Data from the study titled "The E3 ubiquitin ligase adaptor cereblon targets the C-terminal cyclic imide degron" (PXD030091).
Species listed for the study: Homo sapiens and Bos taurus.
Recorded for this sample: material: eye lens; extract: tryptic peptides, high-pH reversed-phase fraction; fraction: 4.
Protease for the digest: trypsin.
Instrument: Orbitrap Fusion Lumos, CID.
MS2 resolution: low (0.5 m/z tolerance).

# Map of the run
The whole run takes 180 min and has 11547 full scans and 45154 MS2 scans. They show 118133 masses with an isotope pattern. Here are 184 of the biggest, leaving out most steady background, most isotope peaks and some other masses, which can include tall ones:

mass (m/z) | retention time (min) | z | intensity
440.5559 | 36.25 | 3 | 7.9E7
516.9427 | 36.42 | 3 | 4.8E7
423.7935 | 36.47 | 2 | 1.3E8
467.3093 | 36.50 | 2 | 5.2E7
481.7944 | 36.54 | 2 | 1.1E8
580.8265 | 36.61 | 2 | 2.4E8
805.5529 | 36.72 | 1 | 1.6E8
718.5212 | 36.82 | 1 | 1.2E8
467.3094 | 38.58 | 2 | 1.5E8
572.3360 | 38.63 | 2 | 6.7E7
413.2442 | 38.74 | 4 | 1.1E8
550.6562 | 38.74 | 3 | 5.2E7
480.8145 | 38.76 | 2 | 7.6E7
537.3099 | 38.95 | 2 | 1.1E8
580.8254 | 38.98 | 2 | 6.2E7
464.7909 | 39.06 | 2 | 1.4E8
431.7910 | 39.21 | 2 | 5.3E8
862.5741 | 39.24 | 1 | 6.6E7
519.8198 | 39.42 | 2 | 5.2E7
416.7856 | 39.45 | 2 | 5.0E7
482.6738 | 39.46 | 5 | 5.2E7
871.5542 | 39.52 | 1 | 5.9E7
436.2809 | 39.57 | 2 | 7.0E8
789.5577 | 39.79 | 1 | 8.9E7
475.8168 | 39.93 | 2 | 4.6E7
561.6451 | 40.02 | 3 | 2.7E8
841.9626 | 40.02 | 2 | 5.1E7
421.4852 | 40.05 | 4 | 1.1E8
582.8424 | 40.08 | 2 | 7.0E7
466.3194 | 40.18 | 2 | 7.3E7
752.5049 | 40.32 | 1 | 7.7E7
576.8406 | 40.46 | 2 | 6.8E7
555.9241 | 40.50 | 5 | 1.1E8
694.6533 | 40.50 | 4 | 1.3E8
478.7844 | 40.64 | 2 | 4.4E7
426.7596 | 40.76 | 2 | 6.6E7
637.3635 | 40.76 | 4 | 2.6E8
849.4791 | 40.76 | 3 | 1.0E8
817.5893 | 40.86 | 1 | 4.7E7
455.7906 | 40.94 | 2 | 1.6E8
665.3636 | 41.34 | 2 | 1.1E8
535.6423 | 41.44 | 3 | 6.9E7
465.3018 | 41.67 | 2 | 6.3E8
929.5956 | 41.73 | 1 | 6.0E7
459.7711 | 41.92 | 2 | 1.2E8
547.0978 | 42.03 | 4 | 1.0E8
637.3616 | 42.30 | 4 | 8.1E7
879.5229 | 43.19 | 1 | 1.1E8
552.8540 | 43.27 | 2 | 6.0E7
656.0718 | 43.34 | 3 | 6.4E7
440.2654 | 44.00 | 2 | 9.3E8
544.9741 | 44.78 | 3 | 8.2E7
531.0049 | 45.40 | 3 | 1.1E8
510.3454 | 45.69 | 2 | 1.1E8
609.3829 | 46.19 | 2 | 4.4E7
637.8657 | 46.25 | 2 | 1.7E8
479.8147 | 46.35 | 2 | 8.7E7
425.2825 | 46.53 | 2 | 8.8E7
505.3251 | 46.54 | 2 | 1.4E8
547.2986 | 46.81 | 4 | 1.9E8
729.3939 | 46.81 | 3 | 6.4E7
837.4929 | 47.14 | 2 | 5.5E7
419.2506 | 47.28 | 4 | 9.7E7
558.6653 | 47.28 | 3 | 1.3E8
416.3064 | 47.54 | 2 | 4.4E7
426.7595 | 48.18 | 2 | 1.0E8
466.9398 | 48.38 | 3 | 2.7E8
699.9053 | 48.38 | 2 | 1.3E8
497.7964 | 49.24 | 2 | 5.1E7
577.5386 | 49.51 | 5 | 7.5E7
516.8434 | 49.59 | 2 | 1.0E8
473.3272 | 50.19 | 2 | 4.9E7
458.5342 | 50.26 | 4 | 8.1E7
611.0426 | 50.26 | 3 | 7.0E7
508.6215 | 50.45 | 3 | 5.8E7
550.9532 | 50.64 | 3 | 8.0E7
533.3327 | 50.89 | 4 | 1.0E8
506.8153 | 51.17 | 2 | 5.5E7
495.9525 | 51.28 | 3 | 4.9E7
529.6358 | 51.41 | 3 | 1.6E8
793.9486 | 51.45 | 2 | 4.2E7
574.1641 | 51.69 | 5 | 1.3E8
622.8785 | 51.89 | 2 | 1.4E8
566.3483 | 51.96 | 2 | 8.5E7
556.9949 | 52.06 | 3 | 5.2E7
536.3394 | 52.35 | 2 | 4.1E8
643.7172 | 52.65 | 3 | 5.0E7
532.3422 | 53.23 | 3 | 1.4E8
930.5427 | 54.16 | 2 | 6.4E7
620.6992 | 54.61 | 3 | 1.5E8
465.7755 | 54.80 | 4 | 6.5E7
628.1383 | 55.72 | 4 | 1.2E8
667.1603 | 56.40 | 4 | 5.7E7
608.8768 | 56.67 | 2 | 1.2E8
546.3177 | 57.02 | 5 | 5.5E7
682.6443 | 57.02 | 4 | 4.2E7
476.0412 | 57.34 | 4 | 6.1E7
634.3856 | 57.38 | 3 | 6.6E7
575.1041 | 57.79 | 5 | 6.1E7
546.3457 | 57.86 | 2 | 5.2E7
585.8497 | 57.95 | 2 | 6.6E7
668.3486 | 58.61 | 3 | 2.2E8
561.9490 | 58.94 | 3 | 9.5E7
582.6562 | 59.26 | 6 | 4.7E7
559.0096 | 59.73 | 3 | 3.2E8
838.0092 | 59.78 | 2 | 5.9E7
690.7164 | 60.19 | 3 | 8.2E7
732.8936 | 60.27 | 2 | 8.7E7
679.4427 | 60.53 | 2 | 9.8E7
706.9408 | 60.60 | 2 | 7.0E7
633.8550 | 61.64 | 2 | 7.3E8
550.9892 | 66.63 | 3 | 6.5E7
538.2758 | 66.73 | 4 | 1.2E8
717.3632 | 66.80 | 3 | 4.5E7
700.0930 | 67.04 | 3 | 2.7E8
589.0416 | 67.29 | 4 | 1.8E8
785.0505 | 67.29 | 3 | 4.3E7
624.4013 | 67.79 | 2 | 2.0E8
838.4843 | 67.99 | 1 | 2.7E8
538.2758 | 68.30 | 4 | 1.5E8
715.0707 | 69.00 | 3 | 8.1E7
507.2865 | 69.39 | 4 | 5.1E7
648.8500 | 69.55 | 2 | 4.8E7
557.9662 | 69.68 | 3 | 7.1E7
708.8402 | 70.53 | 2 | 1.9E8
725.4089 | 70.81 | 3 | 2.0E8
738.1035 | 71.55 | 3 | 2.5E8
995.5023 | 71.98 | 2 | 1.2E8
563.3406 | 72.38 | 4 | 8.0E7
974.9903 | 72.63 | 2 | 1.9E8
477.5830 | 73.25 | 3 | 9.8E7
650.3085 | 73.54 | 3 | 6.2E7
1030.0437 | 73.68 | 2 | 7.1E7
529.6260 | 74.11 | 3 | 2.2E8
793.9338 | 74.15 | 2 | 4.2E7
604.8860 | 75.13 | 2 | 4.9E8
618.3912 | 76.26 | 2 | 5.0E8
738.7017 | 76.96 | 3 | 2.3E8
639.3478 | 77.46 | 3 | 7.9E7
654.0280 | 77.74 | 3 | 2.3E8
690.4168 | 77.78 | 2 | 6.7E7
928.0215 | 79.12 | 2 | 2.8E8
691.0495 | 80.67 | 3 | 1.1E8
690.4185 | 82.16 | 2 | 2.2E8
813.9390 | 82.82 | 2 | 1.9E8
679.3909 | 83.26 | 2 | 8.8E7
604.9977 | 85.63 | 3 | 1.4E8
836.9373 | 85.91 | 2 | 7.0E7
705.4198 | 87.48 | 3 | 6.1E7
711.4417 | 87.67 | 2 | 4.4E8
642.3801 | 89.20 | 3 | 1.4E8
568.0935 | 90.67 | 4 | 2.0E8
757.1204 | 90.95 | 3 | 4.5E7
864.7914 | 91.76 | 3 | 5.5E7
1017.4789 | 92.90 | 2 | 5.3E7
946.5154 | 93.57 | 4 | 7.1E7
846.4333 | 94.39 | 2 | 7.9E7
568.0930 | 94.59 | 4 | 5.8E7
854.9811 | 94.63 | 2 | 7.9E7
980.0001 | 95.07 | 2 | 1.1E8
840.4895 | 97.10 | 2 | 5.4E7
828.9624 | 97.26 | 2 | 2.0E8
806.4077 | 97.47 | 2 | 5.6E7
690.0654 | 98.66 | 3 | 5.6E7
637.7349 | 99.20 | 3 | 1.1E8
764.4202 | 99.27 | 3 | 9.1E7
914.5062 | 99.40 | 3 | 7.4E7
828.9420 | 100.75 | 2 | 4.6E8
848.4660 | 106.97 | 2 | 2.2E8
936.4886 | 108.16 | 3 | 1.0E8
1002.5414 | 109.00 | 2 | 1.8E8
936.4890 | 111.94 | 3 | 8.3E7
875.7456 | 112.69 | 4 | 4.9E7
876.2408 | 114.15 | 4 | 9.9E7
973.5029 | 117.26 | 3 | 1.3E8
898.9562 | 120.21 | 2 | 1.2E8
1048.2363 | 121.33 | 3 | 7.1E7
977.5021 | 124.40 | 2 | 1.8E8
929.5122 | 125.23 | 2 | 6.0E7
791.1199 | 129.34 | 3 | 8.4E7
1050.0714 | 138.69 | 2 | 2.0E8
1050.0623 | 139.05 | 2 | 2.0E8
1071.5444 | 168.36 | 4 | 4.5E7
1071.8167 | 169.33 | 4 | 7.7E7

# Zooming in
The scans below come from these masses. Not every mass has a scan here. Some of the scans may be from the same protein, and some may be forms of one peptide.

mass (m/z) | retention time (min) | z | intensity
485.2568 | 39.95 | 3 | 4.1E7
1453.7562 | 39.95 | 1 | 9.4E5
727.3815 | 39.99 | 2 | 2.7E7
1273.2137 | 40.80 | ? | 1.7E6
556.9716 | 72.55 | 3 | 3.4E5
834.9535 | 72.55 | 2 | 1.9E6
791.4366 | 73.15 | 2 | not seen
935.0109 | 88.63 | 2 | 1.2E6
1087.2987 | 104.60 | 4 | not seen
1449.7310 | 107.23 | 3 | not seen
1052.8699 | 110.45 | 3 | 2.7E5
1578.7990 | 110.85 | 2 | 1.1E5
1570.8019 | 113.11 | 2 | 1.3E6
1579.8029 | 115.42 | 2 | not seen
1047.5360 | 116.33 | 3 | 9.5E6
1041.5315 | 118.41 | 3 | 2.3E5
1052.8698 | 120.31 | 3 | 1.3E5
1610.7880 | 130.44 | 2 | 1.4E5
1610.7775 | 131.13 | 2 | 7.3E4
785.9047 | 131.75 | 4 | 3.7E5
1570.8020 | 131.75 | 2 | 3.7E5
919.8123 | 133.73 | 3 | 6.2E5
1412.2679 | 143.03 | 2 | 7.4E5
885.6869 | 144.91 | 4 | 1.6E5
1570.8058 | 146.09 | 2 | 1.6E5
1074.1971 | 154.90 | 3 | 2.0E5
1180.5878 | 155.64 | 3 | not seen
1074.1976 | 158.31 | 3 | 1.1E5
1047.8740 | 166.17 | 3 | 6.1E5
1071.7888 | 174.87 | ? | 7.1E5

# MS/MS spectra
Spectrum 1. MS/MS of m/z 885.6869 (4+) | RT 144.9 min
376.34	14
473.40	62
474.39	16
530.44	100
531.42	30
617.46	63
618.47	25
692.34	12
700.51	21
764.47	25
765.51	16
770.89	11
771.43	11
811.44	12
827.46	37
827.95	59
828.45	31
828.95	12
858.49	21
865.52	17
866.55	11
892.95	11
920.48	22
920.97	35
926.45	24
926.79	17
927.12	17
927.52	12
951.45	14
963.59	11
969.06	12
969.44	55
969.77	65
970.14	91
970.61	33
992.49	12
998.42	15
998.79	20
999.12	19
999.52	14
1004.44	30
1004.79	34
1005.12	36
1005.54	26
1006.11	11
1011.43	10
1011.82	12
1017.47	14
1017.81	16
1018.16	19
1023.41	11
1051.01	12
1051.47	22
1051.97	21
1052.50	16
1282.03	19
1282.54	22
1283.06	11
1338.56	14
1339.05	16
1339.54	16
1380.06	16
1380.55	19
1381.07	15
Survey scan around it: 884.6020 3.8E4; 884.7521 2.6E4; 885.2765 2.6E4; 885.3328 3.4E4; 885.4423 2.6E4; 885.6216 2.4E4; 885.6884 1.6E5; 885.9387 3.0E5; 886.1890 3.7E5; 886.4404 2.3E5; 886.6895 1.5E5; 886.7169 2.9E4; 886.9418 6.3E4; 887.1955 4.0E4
Sequences that fit: {"[+229.1629]-Y[+79.9663]RLPSNVDQSALSC[+57.0215]SLSADGMLTFSGPK[+229.1629]": "favoured, 70%", "[+229.1629]-YRLPSNVDQS[+79.9663]ALSC[+57.0215]SLSADGMLTFSGPK[+229.1629]": "outside chance, 5%"}
Protein: Alpha-crystallin A chain (CRYAA, P02470), if the peptide is right
Fragment ions (first sequence): y1 (376.34); y2 (473.40); y3 (530.44); y4 (617.46); y5 (764.47); y6 (865.52); b5 (926.45); b11^2+ (770.89); b12^2+ (827.46); b16^2+ (1051.01); y2 isotope (474.39); y3 isotope (531.42); y4 isotope (618.47); y5 isotope (765.51); y6 isotope (866.55)

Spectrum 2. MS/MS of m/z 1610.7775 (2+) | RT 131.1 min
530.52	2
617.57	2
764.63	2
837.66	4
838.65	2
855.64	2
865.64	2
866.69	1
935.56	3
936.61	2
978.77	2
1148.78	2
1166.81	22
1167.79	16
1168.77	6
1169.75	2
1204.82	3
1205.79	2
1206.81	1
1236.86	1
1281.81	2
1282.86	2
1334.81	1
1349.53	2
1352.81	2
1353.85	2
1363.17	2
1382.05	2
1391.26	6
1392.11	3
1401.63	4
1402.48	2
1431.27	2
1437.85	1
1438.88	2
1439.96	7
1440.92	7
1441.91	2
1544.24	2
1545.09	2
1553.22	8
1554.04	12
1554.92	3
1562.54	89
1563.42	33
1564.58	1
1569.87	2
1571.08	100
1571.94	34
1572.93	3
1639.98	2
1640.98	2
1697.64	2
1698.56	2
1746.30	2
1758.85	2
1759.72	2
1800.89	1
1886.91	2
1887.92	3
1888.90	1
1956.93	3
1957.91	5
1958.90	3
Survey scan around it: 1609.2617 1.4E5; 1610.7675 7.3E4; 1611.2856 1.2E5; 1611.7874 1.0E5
Sequences that fit: {"[+229.1629]-LPS[+79.9663]NVDQSALSC[+57.0215]SLSADGMLTFSGPK[+229.1629]": "favoured, 65%", "[+229.1629]-LPSNVDQS[+79.9663]ALSC[+57.0215]SLSADGMLTFSGPK[+229.1629]": "outside chance, 25%"}
Protein: Alpha-crystallin A chain (CRYAA, P02470)
Fragment ions (first sequence): y3 (530.52); y4 (617.57); y5 (764.63); y6 (865.64); y7 (978.77); y9 (1166.81); y10 (1281.81); y11 (1352.81); y12 (1439.96); y16 (1886.91); b6 (935.56); y9-H2O (1148.78); b6-H3PO4 (837.66); b9-NH3 (1204.82); b10-H3PO4 (1236.86); b13-H3PO4 (1571.08); a12 (1554.04); b6-H3PO4 isotope (838.65); y6 isotope (866.69); b6 isotope (936.61); y9 isotope (1167.79); b9-NH3 isotope (1205.79); y10 isotope (1282.86); y11 isotope (1353.85); b13-H3PO4 isotope (1571.94); y16 isotope (1887.92)

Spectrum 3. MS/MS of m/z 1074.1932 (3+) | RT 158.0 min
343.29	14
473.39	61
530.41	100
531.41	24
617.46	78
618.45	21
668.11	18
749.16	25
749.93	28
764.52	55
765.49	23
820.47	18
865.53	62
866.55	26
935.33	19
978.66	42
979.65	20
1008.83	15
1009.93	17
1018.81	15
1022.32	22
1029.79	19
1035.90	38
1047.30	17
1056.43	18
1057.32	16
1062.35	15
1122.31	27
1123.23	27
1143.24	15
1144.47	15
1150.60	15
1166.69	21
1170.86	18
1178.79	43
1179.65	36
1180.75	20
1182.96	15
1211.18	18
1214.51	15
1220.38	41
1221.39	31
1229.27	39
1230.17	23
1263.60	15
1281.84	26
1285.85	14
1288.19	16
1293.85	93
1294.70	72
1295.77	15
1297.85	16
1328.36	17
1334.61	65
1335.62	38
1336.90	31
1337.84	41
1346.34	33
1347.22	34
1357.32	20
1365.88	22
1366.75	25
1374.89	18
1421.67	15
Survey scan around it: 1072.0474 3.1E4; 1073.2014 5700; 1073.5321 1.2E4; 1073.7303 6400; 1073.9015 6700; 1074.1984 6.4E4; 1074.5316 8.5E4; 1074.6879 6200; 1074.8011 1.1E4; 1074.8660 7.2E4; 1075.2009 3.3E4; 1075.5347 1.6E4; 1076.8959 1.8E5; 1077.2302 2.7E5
Sequences that fit: {"[+229.1629]-LPS[+79.9663]NVDQSALSC[+57.0215]SLSADGMLTFSGPK[+229.1629]": "probable, 85%", "[+229.1629]-LPSNVDQS[+79.9663]ALSC[+57.0215]SLSADGMLTFSGPK[+229.1629]": "outside chance, 5%"}
Protein: Alpha-crystallin A chain (CRYAA, P02470)
Fragment ions (first sequence): y2 (473.39); y3 (530.41); y4 (617.46); y5 (764.52); y6 (865.53); y7 (978.66); y9 (1166.69); y10 (1281.84); y18^2+ (1035.90); b1 (343.29); b8 (1150.60); b10 (1334.61); b11 (1421.67); b18^2+ (1056.43); b19^2+ (1122.31); b20^2+ (1178.79); b21^2+ (1229.27); b23^2+ (1346.34); b24^2+ (1374.89); b21-H2O^2+ (1220.38); b22-H2O^2+ (1293.85); b24-H2O^2+ (1365.88); b5 or y14^2+ (820.47); y3 isotope (531.41); y4 isotope (618.45); y5 isotope (765.49); y6 isotope (866.55); y7 isotope (979.65); b10 isotope (1335.62)

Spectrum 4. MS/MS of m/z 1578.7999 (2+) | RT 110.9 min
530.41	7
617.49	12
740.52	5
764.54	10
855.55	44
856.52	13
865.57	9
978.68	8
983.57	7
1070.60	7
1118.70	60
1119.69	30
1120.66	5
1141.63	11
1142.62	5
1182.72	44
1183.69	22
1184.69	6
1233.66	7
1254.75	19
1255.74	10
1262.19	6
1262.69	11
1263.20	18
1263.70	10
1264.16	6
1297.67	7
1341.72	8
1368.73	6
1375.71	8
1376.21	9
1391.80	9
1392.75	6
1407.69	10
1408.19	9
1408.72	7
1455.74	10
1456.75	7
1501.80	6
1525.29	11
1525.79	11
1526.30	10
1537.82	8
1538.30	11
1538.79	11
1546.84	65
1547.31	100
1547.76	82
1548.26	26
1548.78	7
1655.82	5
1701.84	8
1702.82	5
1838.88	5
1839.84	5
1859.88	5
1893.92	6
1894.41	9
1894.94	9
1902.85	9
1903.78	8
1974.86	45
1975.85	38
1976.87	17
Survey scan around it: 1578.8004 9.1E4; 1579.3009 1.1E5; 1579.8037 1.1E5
Relative to scan 3, this peptide measures about 63.97 Da lighter. The peaks in common include scan 3's y3, y4, y5, y6 and y7.
Sequences that fit: {"[+229.1629]-LPSNVDQSALSC[+57.0215]SLSADGM[+15.9949]LTFSGPK[+229.1629]": "secure, 99%"}
Protein: Alpha-crystallin A chain (CRYAA, P02470)
Fragment ions: y3 (530.41); y4 (617.49); y5 (764.54); y6 (865.57); y7 (978.68); y9 (1182.72); y10 (1297.67); y11 (1368.73); y12 (1455.74); y14 (1655.82); y16 (1902.85); y25^2+ (1407.69); b5 (740.52); b6 (855.55); b7 (983.57); b8 (1070.60); b9 (1141.63); b10 (1254.75); b11 (1341.72); b12 (1501.80); b14 (1701.84); b16 (1859.88); b17 (1974.86); b6 isotope (856.52); b9 isotope (1142.62); y9 isotope (1183.69); b10 isotope (1255.74); y12 isotope (1456.75); b14 isotope (1702.82); y16 isotope (1903.78); b17 isotope (1975.85)

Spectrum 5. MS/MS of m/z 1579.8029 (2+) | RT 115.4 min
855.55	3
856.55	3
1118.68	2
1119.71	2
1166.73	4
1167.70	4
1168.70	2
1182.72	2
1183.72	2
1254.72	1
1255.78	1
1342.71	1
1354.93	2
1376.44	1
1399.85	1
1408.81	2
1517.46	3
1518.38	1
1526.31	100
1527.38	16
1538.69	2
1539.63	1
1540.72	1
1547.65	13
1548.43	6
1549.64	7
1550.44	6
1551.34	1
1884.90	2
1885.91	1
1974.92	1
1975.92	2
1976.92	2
Sequences that fit: {"[+229.1629]-LPSNVDQSALSC[+57.0215]SLSADGM[+15.9949]LTFSGPK[+229.1629] with an M+2 precursor": "uncertain, 55%"}
Protein: Alpha-crystallin A chain (CRYAA, P02470), if the peptide is right
Fragment ions: y9 (1182.72); b6 (855.55)

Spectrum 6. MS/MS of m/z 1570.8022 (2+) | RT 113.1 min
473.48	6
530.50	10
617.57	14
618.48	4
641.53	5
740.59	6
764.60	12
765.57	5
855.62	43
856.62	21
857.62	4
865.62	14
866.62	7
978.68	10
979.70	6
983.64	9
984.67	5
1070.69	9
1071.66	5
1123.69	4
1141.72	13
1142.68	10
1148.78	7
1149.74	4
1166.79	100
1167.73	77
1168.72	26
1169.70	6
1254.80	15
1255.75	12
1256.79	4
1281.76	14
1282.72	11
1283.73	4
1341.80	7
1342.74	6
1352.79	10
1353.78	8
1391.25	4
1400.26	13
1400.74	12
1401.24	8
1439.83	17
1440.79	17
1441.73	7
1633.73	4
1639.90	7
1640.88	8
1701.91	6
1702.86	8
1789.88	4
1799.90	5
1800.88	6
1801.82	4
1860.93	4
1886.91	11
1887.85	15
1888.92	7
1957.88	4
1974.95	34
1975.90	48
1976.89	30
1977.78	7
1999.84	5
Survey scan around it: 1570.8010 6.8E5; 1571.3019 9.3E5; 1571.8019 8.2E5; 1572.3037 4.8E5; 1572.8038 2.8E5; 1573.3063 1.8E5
Against scan 4, this peptide measures about 16.00 Da lighter. Shared peaks include that scan's b11, b14, b17, y3, y4, y5, y6 and y7. Moved by the same mass: that scan's y9 to 1166.79, y10 to 1281.76, y11 to 1352.79, y12 to 1439.83, y14 to 1639.90.
Sequences that fit: {"[+229.1629]-LPSNVDQSALSC[+57.0215]SLSADGMLTFSGPK[+229.1629]": "secure, 99%"}
Protein: Alpha-crystallin A chain (CRYAA, P02470)
Fragment ions: y2 (473.48); y3 (530.50); y4 (617.57); y5 (764.60); y6 (865.62); y7 (978.68); y9 (1166.79); y10 (1281.76); y11 (1352.79); y12 (1439.83); y14 (1639.90); y15 (1799.90); y16 (1886.91); b4 (641.53); b5 (740.59); b6 (855.62); b7 (983.64); b8 (1070.69); b9 (1141.72); b10 (1254.80); b11 (1341.80); b14 (1701.91); b17 (1974.95); y9-H2O (1148.78); b9-H2O (1123.69); y4 isotope (618.48); y5 isotope (765.57); b6 isotope (856.62); y6 isotope (866.62); y7 isotope (979.70); b7 isotope (984.67); b8 isotope (1071.66); b9 isotope (1142.68); y9 isotope (1167.73); b10 isotope (1255.75); y10 isotope (1282.72); b11 isotope (1342.74); y11 isotope (1353.78); y12 isotope (1440.79); y14 isotope (1640.88); y15 isotope (1800.88); y16 isotope (1887.85); b17 isotope (1975.90)

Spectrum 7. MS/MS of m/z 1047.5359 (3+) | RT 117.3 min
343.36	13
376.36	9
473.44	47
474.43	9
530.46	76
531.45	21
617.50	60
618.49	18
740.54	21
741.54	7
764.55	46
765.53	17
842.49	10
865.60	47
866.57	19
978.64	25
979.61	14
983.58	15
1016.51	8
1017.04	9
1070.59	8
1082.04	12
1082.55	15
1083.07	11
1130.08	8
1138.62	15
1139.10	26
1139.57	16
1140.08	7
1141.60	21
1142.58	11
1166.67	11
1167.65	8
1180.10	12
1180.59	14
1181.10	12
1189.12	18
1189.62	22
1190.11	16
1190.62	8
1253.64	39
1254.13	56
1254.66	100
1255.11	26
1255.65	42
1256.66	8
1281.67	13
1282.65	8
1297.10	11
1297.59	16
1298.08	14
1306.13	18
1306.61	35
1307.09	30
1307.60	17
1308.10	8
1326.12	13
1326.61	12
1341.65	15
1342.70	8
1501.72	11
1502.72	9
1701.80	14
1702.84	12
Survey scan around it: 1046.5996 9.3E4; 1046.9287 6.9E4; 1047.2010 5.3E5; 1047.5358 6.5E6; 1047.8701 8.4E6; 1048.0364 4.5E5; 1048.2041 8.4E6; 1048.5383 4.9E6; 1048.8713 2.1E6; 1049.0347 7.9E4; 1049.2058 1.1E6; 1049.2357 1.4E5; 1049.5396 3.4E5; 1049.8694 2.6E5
The same neutral mass as scan 6, in a different charge state, but 4 min later. Shared peaks include scan 6's y2, y3, y4, y5, y6, y7, y9 and y10.
Sequences that fit: {"[+229.1629]-LPSNVDQSALSC[+57.0215]SLSADGMLTFSGPK[+229.1629]": "secure, 99%"}
Protein: Alpha-crystallin A chain (CRYAA, P02470)
Fragment ions: y1 (376.36); y2 (473.44); y3 (530.46); y4 (617.50); y5 (764.55); y6 (865.60); y7 (978.64); y9 (1166.67); y10 (1281.67); b1 (343.36); b5 (740.54); b7 (983.58); b9 (1141.60); b10 (1254.66); b12 (1501.72); b18^2+ (1016.51); b19^2+ (1082.04); b20^2+ (1138.62); b21^2+ (1189.12); b23^2+ (1306.61); b14-H2O^2+ (842.49); b22-H2O^2+ (1253.64); y2 isotope (474.43); y3 isotope (531.45); y4 isotope (618.49); b5 isotope (741.54); y5 isotope (765.53); y6 isotope (866.57); y7 isotope (979.61); b9 isotope (1142.58); y9 isotope (1167.65); y10 isotope (1282.65); b12 isotope (1502.72)

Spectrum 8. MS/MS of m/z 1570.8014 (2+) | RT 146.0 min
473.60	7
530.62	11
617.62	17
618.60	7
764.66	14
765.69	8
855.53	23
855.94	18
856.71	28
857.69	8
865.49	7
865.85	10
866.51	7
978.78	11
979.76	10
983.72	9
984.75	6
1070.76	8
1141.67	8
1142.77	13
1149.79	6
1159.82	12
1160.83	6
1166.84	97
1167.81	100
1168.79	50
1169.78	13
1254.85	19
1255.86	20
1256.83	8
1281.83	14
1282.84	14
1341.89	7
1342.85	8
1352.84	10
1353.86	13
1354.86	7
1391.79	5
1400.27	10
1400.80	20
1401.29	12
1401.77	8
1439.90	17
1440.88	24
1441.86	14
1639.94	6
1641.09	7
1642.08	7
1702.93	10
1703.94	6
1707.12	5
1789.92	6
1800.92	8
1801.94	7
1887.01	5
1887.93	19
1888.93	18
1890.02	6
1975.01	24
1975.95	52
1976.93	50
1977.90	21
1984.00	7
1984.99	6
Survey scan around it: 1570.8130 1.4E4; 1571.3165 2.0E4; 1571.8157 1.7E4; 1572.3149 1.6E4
The same precursor as scan 6, but 33 min later. Recurring here: that scan's y6, y7, y9, y10, y11, y12, y14 and y16.
Sequences that fit: {"[+229.1629]-LPSNVDQSALSC[+57.0215]SLSADGMLTFSGPK[+229.1629]": "secure, 99%"}
Protein: Alpha-crystallin A chain (CRYAA, P02470)
Fragment ions: y2 (473.60); y3 (530.62); y4 (617.62); y5 (764.66); y6 (865.85); y7 (978.78); y9 (1166.84); y10 (1281.83); y11 (1352.84); y12 (1439.90); y14 (1639.94); y16 (1887.01); b6 (855.53); b7 (983.72); b8 (1070.76); b9 (1141.67); b10 (1254.85); b11 (1341.89); b17 (1975.01); y9-NH3 (1149.79); y4 isotope (618.60); y5 isotope (765.69); b7 isotope (984.75); y14 isotope (1641.09)

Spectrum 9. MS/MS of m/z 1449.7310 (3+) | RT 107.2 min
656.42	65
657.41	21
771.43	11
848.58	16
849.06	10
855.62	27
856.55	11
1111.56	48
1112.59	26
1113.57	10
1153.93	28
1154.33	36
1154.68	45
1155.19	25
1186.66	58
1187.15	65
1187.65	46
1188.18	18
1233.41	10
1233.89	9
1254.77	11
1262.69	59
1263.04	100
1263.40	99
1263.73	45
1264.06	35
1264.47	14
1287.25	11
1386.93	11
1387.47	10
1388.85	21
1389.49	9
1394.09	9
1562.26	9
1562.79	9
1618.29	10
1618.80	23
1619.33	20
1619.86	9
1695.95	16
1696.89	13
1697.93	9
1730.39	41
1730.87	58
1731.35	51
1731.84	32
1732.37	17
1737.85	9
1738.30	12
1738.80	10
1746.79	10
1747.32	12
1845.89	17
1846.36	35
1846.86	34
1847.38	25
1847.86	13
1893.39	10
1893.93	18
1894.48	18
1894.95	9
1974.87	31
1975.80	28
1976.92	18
Sequences that fit: {"[+229.1629]-LPSNVDQSALSC[+57.0215]SLSADGMLTFSGPK[+229.1629]IPSGVDAGHSER with an M+1 precursor": "uncertain, 55%"}
Protein: Alpha-crystallin A chain (CRYAA, P02470), if the peptide is right
Fragment ions: y6 (656.42); y7 (771.43); y11 (1111.56); y21^2+ (1186.66); y32^2+ (1746.79); b6 (855.62); b10 (1254.77); b17 (1974.87); b22^2+ (1263.04); b26^2+ (1562.26); b27^2+ (1618.80); b32^2+ (1846.36); y6 isotope (657.41); b6 isotope (856.55); y11 isotope (1112.59); b17 isotope (1975.80)

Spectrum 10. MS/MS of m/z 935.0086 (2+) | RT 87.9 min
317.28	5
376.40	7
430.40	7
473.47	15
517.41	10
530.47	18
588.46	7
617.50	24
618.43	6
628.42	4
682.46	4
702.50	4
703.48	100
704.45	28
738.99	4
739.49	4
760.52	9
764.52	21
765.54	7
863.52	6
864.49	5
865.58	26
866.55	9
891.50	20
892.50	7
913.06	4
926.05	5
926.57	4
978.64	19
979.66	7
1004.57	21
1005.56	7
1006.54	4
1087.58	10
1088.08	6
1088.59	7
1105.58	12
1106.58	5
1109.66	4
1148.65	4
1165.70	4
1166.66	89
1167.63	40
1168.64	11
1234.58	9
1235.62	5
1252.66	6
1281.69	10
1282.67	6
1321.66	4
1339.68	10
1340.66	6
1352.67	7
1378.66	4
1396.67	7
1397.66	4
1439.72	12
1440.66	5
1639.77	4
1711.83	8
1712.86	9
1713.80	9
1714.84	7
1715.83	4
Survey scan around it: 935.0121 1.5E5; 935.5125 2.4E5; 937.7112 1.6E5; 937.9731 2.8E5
Relative to scan 7, the neutral mass is about 1271.58 Da lighter. The peaks in common include that scan's y2, y3, y4, y5, y6, y7, y9 and y10.
Sequences that fit: {"[+229.1629]-SLSADGMLTFSGPK[+229.1629]": "secure, 99%"}
Protein: Alpha-crystallin A chain (CRYAA, P02470)
Fragment ions: y1 (376.40); y2 (473.47); y3 (530.47); y4 (617.50); y5 (764.52); y6 (865.58); y7 (978.64); y8 (1109.66); y9 (1166.66); y10 (1281.69); y11 (1352.67); y12 (1439.72); b1 (317.28); b2 (430.40); b3 (517.41); b4 (588.46); b5 (703.48); b6 (760.52); b7 (891.50); b8 (1004.57); b9 (1105.58); b10 (1252.66); b11 (1339.68); b12 (1396.67); y9-H2O (1148.65); b9-H2O (1087.58); b10-H2O (1234.58); b11-H2O (1321.66); b12-H2O (1378.66); a7 (863.52); p-H2O^2+ (926.05); y4 isotope (618.43); b5 isotope (704.45); y5 isotope (765.54); y6 isotope (866.55); b7 isotope (892.50); y7 isotope (979.66); b8 isotope (1005.56); b9 isotope (1106.58); y9 isotope (1167.63); b10-H2O isotope (1235.62); y10 isotope (1282.67); b11 isotope (1340.66); b12 isotope (1397.66); y12 isotope (1440.66)

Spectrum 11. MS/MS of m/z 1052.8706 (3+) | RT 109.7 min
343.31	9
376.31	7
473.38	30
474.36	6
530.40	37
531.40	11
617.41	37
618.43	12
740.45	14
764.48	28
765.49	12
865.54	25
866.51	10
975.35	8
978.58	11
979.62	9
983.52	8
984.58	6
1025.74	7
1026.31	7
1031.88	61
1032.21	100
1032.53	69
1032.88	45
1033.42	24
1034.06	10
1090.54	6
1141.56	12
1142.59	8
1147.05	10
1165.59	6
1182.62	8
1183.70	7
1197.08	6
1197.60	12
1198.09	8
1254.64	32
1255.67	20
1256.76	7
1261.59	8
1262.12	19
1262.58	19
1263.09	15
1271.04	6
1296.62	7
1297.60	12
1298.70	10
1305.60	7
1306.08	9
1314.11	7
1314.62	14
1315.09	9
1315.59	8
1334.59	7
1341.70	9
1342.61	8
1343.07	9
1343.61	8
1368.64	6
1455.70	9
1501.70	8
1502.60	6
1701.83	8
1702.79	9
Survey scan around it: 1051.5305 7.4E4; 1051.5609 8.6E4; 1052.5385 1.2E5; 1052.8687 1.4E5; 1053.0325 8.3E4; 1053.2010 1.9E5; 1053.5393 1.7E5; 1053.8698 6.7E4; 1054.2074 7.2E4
Same neutral mass as scan 4, at another charge. Shared peaks include scan 4's y4, y5, y6, y7, y9, y10, y11 and y12.
Sequences that fit: {"[+229.1629]-LPSNVDQSALSC[+57.0215]SLSADGM[+15.9949]LTFSGPK[+229.1629]": "secure, 99%"}
Protein: Alpha-crystallin A chain (CRYAA, P02470)
Fragment ions: y1 (376.31); y2 (473.38); y3 (530.40); y4 (617.41); y5 (764.48); y6 (865.54); y7 (978.58); y9 (1182.62); y10 (1297.60); y11 (1368.64); y12 (1455.70); b1 (343.31); b5 (740.45); b7 (983.52); b9 (1141.56); b10 (1254.64); b11 (1341.70); b12 (1501.70); b14 (1701.83); b20^2+ (1147.05); b21^2+ (1197.08); b23^2+ (1314.62); b24^2+ (1343.07); y9-NH3 (1165.59); b22-H2O^2+ (1261.59); y2 isotope (474.36); y3 isotope (531.40); y4 isotope (618.43); y5 isotope (765.49); y6 isotope (866.51); b7 isotope (984.58); y9 isotope (1183.70); b10 isotope (1255.67); y10 isotope (1298.70); b12 isotope (1502.60); b14 isotope (1702.79)

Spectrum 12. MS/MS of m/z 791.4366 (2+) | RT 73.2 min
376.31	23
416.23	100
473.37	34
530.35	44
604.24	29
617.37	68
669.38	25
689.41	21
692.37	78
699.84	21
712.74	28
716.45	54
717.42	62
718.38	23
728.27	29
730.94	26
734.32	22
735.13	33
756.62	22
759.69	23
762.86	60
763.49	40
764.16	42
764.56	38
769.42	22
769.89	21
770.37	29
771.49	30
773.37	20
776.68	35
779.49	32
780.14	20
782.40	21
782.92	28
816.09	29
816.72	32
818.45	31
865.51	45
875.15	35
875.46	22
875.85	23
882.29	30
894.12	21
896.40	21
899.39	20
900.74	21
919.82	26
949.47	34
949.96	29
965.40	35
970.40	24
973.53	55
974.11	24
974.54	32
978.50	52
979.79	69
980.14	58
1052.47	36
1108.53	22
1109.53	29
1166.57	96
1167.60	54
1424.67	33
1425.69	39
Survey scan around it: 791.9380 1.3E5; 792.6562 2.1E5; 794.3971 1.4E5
Relative to scan 10, the neutral mass is about 287.14 Da lighter. Recurring here: that scan's y1, y3, y4, y5, y6, y7 and y9. Shifted by that mass: scan 10's b5 to 416.23 (b2 here), b7 to 604.24 (b4 here), b8 to 717.42 (b5 here), b9 to 818.45 (b6 here), b10 to 965.40 (b7 here).
Sequences that fit: {"[+229.1629]-ADGMLTFSGPK[+229.1629]": "secure, 99%"}
Protein: Alpha-crystallin A chain (CRYAA, P02470)
Fragment ions: y1 (376.31); y3 (530.35); y4 (617.37); y5 (764.16); y6 (865.51); y7 (978.50); y9 (1166.57); b2 (416.23); b4 (604.24); b5 (717.42); b6 (818.45); b7 (965.40); b8 (1052.47); a5 (689.41); y2 or b3 (473.37); y8 or b9 (1109.53); p-H2O^2+ (782.40); b5 isotope (718.38); y9 isotope (1167.60)

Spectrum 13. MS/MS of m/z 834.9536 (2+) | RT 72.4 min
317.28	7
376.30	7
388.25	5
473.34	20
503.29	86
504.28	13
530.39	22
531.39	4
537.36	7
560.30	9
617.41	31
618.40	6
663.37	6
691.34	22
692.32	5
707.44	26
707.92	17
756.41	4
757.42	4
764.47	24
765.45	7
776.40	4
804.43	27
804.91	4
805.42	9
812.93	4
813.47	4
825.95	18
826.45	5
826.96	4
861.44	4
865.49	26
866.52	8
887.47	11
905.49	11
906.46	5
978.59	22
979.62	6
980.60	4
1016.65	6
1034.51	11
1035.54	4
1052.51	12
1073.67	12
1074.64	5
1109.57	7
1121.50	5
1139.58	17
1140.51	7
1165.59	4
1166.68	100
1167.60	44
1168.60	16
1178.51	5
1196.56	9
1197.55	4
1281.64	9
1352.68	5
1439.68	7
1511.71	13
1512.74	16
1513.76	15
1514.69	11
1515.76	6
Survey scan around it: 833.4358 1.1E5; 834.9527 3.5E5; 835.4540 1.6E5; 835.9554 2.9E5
Relative to scan 12, the neutral mass is about 87.03 Da heavier. The peaks in common include that scan's y1, y3, y4, y5, y6, y7 and y9. Moved by the same mass: scan 12's b2 to 503.29 (b3 here), b4 to 691.34 (b5 here), b5 to 804.43 (b6 here), b6 to 905.49 (b7 here), b7 to 1052.51 (b8 here).
Sequences that fit: {"[+229.1629]-SADGMLTFSGPK[+229.1629]": "secure, 99%"}
Protein: Alpha-crystallin A chain (CRYAA, P02470)
Fragment ions: y1 (376.30); y2 (473.34); y3 (530.39); y4 (617.41); y5 (764.47); y6 (865.49); y7 (978.59); y8 (1109.57); y9 (1166.68); y10 (1281.64); y11 (1352.68); b1 (317.28); b2 (388.25); b3 (503.29); b4 (560.30); b5 (691.34); b6 (804.43); b7 (905.49); b8 (1052.51); b9 (1139.58); b10 (1196.56); b7-H2O (887.47); b8-H2O (1034.51); b9-H2O (1121.50); b10-H2O (1178.51); a5 (663.37); a6 (776.40); p-H2O^2+ (825.95); b3 isotope (504.28); y3 isotope (531.39); y4 isotope (618.40); b5 isotope (692.32); y5 isotope (765.45); y6 isotope (866.52); b7 isotope (906.46); y7 isotope (979.62); b9 isotope (1140.51); y9 isotope (1167.60); b10 isotope (1197.55)

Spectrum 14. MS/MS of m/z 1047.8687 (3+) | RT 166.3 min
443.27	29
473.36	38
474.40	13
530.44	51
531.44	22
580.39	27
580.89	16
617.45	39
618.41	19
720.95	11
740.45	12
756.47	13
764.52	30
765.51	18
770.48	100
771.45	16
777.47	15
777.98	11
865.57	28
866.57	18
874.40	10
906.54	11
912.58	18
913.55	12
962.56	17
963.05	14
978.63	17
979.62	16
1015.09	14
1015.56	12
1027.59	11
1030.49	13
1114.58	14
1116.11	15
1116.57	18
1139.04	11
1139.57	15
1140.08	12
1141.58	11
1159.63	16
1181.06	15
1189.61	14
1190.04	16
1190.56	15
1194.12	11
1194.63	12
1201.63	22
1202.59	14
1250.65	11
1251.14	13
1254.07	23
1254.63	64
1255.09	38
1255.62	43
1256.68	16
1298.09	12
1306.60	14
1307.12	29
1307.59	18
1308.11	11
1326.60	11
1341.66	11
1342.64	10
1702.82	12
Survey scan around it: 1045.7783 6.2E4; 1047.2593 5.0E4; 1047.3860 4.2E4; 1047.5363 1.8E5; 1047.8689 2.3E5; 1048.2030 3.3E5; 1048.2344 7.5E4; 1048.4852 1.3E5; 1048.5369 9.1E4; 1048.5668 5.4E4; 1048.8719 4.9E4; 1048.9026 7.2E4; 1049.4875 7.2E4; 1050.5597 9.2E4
Sequences that fit: {"[+229.1629]-LPSNVDQ[+0.9840]SALSC[+57.0215]SLSADGMLTFSGPK[+229.1629]": "outside chance, 20%", "[+229.1629]-LPSNVDQSALSC[+57.0215]SLSADGMLTFSGPK[+229.1629] with an M+1 precursor": "outside chance, 15%"}
Protein: Alpha-crystallin A chain (CRYAA, P02470), if the peptide is right
Fragment ions (first sequence): y2 (473.36); y3 (530.44); y4 (617.45); y5 (764.52); y6 (865.57); y7 (978.63); y21^2+ (1201.63); y22^2+ (1251.14); b5 (740.45); b14 (1702.82); b20^2+ (1139.04); b21^2+ (1189.61); b23^2+ (1306.60); y2 isotope (474.40); y3 isotope (531.44); y4 isotope (618.41); y5 isotope (765.51); y6 isotope (866.57)

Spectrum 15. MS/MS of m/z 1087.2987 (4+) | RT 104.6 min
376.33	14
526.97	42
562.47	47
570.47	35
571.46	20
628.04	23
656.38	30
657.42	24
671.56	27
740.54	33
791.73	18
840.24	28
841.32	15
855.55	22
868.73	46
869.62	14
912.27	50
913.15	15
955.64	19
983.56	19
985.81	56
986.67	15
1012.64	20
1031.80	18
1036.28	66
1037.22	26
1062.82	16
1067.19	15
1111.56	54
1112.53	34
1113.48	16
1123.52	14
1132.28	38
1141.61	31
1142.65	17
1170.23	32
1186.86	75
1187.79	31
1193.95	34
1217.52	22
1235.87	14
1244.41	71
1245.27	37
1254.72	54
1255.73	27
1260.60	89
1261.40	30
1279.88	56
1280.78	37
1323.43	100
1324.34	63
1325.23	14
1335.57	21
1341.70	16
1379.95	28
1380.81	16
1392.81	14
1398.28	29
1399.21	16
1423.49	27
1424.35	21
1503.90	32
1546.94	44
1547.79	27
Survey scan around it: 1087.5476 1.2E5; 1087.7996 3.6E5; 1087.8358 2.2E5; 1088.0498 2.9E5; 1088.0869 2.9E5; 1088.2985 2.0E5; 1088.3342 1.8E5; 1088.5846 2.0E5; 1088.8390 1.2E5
Against scan 6, this peptide measures about 1205.58 Da heavier. Shared peaks include that scan's b5, b6, b7, b9, b10 and b11.
Sequences that fit: {"[+229.1629]-LPSNVDQSALSC[+57.0215]SLSADGMLTFSGPK[+229.1629]IPSGVDAGHSER": "secure, 99%"}
Protein: Alpha-crystallin A chain (CRYAA, P02470)
Fragment ions: y6 (656.38); y11 (1111.56); y14^2+ (840.24); y15^2+ (868.73); y16^2+ (912.27); y17^2+ (985.81); y18^2+ (1036.28); y21^2+ (1186.86); y22^2+ (1244.41); y23^2+ (1279.88); y24^2+ (1323.43); y25^2+ (1379.95); y26^2+ (1423.49); y28^2+ (1546.94); y28^3+ (1031.80); y37^3+ (1335.57); b5 (740.54); b6 (855.55); b7 (983.56); b9 (1141.61); b10 (1254.72); b10^2+ (628.04); b11 (1341.70); b11^2+ (671.56); y21^3+ or y13^2+ (791.73); y11 isotope (1112.53); b9 isotope (1142.65); b10 isotope (1255.73)

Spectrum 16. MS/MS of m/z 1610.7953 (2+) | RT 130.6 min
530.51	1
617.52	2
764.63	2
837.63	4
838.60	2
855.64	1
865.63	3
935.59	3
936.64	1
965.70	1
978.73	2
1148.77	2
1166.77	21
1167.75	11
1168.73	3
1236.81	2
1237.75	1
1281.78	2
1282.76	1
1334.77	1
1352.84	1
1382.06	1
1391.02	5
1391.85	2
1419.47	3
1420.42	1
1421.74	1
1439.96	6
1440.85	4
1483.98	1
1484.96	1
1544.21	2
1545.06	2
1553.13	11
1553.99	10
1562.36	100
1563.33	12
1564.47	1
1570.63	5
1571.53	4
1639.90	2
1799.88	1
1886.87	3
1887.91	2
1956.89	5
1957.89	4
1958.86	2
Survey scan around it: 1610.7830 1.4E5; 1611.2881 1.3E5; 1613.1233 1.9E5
Same neutral mass as scan 3, in a different charge state, but 27 min earlier. Recurring here: scan 3's y3, y4, y5, y6, y7, y9 and y10.
Sequences that fit: {"[+229.1629]-LPS[+79.9663]NVDQSALSC[+57.0215]SLSADGMLTFSGPK[+229.1629]": "favoured, 65%", "[+229.1629]-LPSNVDQS[+79.9663]ALSC[+57.0215]SLSADGMLTFSGPK[+229.1629]": "outside chance, 15%"}
Protein: Alpha-crystallin A chain (CRYAA, P02470), if the peptide is right
Fragment ions (first sequence): y3 (530.51); y4 (617.52); y5 (764.63); y6 (865.63); y7 (978.73); y9 (1166.77); y10 (1281.78); y11 (1352.84); y12 (1439.96); y13 (1553.13); b6 (935.59); b6-H3PO4 (837.63); b7-H3PO4 (965.70); b10-H3PO4 (1236.81); b12-H3PO4 (1483.98); b17-H3PO4 (1956.89); b6-H3PO4 isotope (838.60); b6 isotope (936.64); y9 isotope (1167.75); b10-H3PO4 isotope (1237.75); y10 isotope (1282.76); y12 isotope (1440.85); b12-H3PO4 isotope (1484.96); y13 isotope (1553.99); b17-H3PO4 isotope (1957.89)

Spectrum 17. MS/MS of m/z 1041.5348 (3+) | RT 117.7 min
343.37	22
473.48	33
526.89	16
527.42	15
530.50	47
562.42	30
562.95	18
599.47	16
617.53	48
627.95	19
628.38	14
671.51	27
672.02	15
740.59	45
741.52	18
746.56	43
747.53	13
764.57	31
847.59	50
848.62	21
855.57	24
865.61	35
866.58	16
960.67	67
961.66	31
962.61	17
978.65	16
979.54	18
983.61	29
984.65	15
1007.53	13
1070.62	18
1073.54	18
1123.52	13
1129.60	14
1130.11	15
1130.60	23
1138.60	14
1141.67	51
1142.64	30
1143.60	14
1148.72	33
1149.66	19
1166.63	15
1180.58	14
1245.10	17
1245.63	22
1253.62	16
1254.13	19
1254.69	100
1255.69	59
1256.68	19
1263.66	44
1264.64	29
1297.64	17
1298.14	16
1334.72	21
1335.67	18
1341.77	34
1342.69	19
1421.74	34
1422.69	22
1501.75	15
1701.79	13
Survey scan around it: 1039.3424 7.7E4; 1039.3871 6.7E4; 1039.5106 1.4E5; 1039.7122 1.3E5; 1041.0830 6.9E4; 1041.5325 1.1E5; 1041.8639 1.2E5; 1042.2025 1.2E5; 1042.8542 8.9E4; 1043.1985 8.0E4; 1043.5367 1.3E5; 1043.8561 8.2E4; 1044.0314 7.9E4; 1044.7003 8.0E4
Sequences that fit: unknown

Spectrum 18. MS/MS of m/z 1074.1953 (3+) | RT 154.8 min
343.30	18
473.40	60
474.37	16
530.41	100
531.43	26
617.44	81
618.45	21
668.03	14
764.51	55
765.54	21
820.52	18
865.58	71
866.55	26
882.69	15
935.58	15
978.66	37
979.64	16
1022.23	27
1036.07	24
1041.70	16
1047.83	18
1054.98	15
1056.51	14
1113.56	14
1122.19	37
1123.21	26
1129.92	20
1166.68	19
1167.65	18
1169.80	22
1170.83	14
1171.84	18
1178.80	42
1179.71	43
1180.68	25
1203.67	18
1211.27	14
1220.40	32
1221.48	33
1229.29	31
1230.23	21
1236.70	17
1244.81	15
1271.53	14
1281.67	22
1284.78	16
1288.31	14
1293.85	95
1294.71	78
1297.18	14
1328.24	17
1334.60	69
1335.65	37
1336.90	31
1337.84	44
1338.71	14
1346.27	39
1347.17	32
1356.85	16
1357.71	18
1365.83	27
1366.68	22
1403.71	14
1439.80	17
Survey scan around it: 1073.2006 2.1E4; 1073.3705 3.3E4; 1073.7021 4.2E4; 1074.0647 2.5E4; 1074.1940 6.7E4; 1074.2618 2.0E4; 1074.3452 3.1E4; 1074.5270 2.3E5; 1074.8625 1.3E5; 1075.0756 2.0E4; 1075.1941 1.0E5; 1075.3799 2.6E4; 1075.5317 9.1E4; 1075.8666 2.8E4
Same precursor as scan 3, but 3 min earlier. The peaks in common include that scan's y3, y4, y5, y6, y7, y9, y10 and y18^2+.
Sequences that fit: {"[+229.1629]-LPS[+79.9663]NVDQSALSC[+57.0215]SLSADGMLTFSGPK[+229.1629]": "probable, 90%", "[+229.1629]-LPSNVDQS[+79.9663]ALSC[+57.0215]SLSADGMLTFSGPK[+229.1629]": "outside chance, 5%"}
Protein: Alpha-crystallin A chain (CRYAA, P02470)
Fragment ions (first sequence): y2 (473.40); y3 (530.41); y4 (617.44); y5 (764.51); y6 (865.58); y7 (978.66); y9 (1166.68); y10 (1281.67); y12 (1439.80); y18^2+ (1036.07); b1 (343.30); b9 (1221.48); b10 (1334.60); b18^2+ (1056.51); b19^2+ (1122.19); b20^2+ (1178.80); b21^2+ (1229.29); b23^2+ (1346.27); b9-H2O (1203.67); b10-H3PO4 (1236.70); b11-H2O (1403.71); b14-H2O^2+ (882.69); b20-H3PO4^2+ (1129.92); b20-H2O^2+ (1169.80); b21-H2O^2+ (1220.40); b22-H2O^2+ (1293.85); b23-H3PO4^2+ (1297.18); b24-H2O^2+ (1365.83); b5 or y14^2+ (820.52); p-H3PO4^3+ (1041.70); y2 isotope (474.37); y3 isotope (531.43); y4 isotope (618.45); y5 isotope (765.54); y6 isotope (866.55); y7 isotope (979.64); y9 isotope (1167.65); b10 isotope (1335.65)

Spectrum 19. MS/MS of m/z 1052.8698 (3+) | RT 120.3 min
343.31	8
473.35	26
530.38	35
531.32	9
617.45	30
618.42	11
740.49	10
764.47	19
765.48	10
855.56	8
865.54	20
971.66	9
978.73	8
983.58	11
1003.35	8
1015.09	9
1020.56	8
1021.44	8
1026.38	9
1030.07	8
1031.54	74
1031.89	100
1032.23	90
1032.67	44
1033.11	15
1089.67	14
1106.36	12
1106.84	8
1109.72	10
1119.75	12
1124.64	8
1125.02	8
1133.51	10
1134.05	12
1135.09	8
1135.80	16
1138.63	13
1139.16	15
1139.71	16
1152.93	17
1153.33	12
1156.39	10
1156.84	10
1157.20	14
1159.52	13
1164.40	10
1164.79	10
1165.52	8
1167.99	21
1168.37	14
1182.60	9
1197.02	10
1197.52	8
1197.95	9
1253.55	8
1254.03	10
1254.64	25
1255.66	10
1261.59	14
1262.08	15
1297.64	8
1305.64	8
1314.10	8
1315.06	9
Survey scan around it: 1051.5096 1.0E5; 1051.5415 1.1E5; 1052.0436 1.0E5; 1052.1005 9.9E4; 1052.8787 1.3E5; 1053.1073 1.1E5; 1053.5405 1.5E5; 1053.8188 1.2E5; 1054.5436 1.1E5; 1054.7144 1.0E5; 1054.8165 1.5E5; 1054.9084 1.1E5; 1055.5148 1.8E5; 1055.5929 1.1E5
The same neutral mass as scan 4, at another charge, but 9 min later. The peaks in common include scan 4's b10, y3, y4, y5, y6, y7, y9 and y10.
Sequences that fit: {"[+229.1629]-LPSNVDQSALSC[+57.0215]SLSADGM[+15.9949]LTFSGPK[+229.1629]": "secure, 99%"}
Protein: Alpha-crystallin A chain (CRYAA, P02470)
Fragment ions: y2 (473.35); y3 (530.38); y4 (617.45); y5 (764.47); y6 (865.54); y7 (978.73); y9 (1182.60); y10 (1297.64); b1 (343.31); b5 (740.49); b6 (855.56); b7 (983.58); b10 (1254.64); b21^2+ (1197.02); b23^2+ (1314.10); b9-NH3 (1124.64); b22-H2O^2+ (1261.59); y3 isotope (531.32); y4 isotope (618.42); y5 isotope (765.48); b10 isotope (1255.66)

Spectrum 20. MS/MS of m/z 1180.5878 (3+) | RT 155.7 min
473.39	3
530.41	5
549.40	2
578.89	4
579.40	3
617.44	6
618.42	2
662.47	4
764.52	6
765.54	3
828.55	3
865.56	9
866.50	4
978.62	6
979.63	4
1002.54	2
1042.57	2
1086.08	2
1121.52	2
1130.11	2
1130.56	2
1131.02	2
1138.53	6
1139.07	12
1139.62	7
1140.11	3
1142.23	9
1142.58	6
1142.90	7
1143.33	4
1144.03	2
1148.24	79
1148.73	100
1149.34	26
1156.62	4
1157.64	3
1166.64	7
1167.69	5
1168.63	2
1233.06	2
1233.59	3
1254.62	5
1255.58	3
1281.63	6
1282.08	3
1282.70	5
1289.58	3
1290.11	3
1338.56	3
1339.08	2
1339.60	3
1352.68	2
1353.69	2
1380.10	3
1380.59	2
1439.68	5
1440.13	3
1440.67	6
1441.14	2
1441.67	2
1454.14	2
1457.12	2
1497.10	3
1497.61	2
Sequences that fit: unidentified

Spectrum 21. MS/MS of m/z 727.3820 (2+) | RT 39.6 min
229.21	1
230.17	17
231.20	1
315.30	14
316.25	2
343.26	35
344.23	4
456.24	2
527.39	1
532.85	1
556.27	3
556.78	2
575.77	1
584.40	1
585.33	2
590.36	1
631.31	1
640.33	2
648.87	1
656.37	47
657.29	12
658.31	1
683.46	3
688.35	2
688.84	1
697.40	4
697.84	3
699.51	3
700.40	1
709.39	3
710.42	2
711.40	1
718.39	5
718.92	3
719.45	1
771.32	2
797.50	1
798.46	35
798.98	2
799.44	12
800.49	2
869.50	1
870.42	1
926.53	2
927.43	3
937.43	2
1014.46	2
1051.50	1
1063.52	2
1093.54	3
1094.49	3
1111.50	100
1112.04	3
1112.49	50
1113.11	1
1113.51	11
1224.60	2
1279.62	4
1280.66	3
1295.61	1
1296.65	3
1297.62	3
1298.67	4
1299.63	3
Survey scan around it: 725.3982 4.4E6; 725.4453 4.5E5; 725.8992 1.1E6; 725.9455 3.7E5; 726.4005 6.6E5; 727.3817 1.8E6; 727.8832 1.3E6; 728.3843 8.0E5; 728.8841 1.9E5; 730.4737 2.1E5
Sequences that fit: {"[+229.1629]-IPSGVDAGHSER": "secure, 99%"}
Protein: Alpha-crystallin A chain (CRYAA, P02470)
Fragment ions: y6 (656.37); y9 (927.43); y11 (1111.50); b1 (343.26); b5 (683.46); b6 (798.46); b7 (869.50); b8 (926.53); b11 (1279.62); y11-H2O (1093.54); a1 (315.30); p-H2O^2+ (718.39); y6 isotope (657.29); b11 isotope (1280.66)

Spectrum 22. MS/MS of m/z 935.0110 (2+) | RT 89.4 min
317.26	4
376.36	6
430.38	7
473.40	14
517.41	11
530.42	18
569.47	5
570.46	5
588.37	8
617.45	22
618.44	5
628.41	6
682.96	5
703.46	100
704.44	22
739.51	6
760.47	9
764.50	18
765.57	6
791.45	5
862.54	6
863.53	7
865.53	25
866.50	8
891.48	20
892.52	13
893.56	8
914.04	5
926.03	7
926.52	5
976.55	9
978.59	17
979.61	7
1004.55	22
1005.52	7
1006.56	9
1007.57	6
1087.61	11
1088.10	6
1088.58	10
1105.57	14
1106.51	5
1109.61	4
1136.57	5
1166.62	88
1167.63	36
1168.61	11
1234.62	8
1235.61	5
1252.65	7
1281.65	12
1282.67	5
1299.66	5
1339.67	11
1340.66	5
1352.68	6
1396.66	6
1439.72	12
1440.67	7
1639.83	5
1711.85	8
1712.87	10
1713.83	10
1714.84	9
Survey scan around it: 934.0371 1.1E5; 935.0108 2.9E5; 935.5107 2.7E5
Same precursor as scan 10, but 2 min later. Recurring here: scan 10's y5, y6, y7, y8, y9, y10, y11 and y12.
Sequences that fit: {"[+229.1629]-SLSADGMLTFSGPK[+229.1629]": "secure, 99%"}
Protein: Alpha-crystallin A chain (CRYAA, P02470)
Fragment ions: y1 (376.36); y2 (473.40); y3 (530.42); y4 (617.45); y5 (764.50); y6 (865.53); y7 (978.59); y8 (1109.61); y9 (1166.62); y10 (1281.65); y11 (1352.68); y12 (1439.72); b1 (317.26); b2 (430.38); b3 (517.41); b4 (588.37); b5 (703.46); b6 (760.47); b7 (891.48); b8 (1004.55); b9 (1105.57); b10 (1252.65); b11 (1339.67); b12 (1396.66); b4-H2O (570.46); b9-H2O (1087.61); b10-H2O (1234.62); a7 (863.53); a8 (976.55); p-H2O^2+ (926.03); y4 isotope (618.44); b5 isotope (704.44); y5 isotope (765.57); y6 isotope (866.50); b7 isotope (892.52); y7 isotope (979.61); b8 isotope (1005.52); b9 isotope (1106.51); y9 isotope (1167.63); b10-H2O isotope (1235.61); y10 isotope (1282.67); b11 isotope (1340.66); y12 isotope (1440.67)

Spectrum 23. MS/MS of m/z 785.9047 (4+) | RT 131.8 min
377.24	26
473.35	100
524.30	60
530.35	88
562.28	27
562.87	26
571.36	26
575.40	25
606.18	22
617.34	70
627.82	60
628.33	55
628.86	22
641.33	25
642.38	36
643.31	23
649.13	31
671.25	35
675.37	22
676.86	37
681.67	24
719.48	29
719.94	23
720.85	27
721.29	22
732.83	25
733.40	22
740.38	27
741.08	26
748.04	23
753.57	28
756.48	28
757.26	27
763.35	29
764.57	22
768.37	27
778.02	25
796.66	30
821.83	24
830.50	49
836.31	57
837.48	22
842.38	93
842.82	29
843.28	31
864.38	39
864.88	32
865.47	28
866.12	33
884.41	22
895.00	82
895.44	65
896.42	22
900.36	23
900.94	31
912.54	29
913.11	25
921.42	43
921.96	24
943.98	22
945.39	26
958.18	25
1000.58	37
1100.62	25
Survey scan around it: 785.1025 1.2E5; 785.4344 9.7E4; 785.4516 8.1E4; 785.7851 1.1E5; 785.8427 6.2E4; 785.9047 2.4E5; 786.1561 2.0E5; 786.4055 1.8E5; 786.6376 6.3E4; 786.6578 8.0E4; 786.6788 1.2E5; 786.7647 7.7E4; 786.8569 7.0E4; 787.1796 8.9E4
Same neutral mass as scan 6, at another charge, but 19 min later. Shared peaks include that scan's b4, b5, y2, y3 and y4.
Sequences that fit: {"[+229.1629]-LPSNVDQSALSC[+57.0215]SLSADGMLTFSGPK[+229.1629]": "probable, 90%"}
Protein: Alpha-crystallin A chain (CRYAA, P02470)
Fragment ions: y2 (473.35); y3 (530.35); y4 (617.34); y11^2+ (676.86); y15^2+ (900.94); y16^2+ (943.98); y17^2+ (1000.58); b4 (641.33); b5 (740.38); b15^2+ (895.00); b16-H2O^2+ (921.42)

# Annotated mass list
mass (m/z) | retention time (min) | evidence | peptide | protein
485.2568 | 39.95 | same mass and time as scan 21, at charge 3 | [+229.1629]-IPSGVDAGHSER | CRYAA
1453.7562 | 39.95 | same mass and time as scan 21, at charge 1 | [+229.1629]-IPSGVDAGHSER | CRYAA
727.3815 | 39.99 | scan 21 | [+229.1629]-IPSGVDAGHSER | CRYAA
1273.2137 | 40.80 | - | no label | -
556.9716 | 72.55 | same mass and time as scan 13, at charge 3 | [+229.1629]-SADGMLTFSGPK[+229.1629] | CRYAA
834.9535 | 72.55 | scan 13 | [+229.1629]-SADGMLTFSGPK[+229.1629] | CRYAA
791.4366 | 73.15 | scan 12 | [+229.1629]-ADGMLTFSGPK[+229.1629] | CRYAA
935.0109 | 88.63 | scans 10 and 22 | [+229.1629]-SLSADGMLTFSGPK[+229.1629] | CRYAA
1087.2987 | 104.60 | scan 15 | [+229.1629]-LPSNVDQSALSC[+57.0215]SLSADGMLTFSGPK[+229.1629]IPSGVDAGHSER | CRYAA
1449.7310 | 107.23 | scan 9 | [+229.1629]-LPSNVDQSALSC[+57.0215]SLSADGMLTFSGPK[+229.1629]IPSGVDAGHSER with an M+1 precursor (uncertain) | CRYAA, if the peptide is right
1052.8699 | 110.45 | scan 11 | [+229.1629]-LPSNVDQSALSC[+57.0215]SLSADGM[+15.9949]LTFSGPK[+229.1629] | CRYAA
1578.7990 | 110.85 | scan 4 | [+229.1629]-LPSNVDQSALSC[+57.0215]SLSADGM[+15.9949]LTFSGPK[+229.1629] | CRYAA
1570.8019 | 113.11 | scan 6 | [+229.1629]-LPSNVDQSALSC[+57.0215]SLSADGMLTFSGPK[+229.1629] | CRYAA
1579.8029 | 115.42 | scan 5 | [+229.1629]-LPSNVDQSALSC[+57.0215]SLSADGM[+15.9949]LTFSGPK[+229.1629] with an M+2 precursor (uncertain) | CRYAA, if the peptide is right
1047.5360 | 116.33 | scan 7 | [+229.1629]-LPSNVDQSALSC[+57.0215]SLSADGMLTFSGPK[+229.1629] | CRYAA
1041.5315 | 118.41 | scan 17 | no label | -
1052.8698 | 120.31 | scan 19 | [+229.1629]-LPSNVDQSALSC[+57.0215]SLSADGM[+15.9949]LTFSGPK[+229.1629] | CRYAA
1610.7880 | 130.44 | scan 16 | [+229.1629]-LPS[+79.9663]NVDQSALSC[+57.0215]SLSADGMLTFSGPK[+229.1629] (uncertain) | CRYAA, if the peptide is right
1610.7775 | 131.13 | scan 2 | [+229.1629]-LPS[+79.9663]NVDQSALSC[+57.0215]SLSADGMLTFSGPK[+229.1629] (site uncertain) | CRYAA
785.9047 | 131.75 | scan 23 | [+229.1629]-LPSNVDQSALSC[+57.0215]SLSADGMLTFSGPK[+229.1629] | CRYAA
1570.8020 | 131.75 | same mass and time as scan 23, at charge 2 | [+229.1629]-LPSNVDQSALSC[+57.0215]SLSADGMLTFSGPK[+229.1629] | CRYAA
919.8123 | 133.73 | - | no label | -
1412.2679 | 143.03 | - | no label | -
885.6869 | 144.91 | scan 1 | [+229.1629]-Y[+79.9663]RLPSNVDQSALSC[+57.0215]SLSADGMLTFSGPK[+229.1629] (uncertain) | CRYAA, if the peptide is right
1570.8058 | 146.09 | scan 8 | [+229.1629]-LPSNVDQSALSC[+57.0215]SLSADGMLTFSGPK[+229.1629] | CRYAA
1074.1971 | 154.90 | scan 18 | [+229.1629]-LPS[+79.9663]NVDQSALSC[+57.0215]SLSADGMLTFSGPK[+229.1629] (site uncertain) | CRYAA
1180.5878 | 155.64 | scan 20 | no label | -
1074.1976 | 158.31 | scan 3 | [+229.1629]-LPS[+79.9663]NVDQSALSC[+57.0215]SLSADGMLTFSGPK[+229.1629] (site uncertain) | CRYAA
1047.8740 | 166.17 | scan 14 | [+229.1629]-LPSNVDQ[+0.9840]SALSC[+57.0215]SLSADGMLTFSGPK[+229.1629] (only a guess) | CRYAA, if the peptide is right
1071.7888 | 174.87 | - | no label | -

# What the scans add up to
- Scans 2, 3, 4, 6, 7, 8, 10, 11, 12, 13, 15, 18, 19, 21, 22 and 23: 6 peptides of Alpha-crystallin A chain (CRYAA, P02470). These scans cover residues 120-157 of its 173 residues. Scans 1, 5, 9, 14 and 16 may belong here too.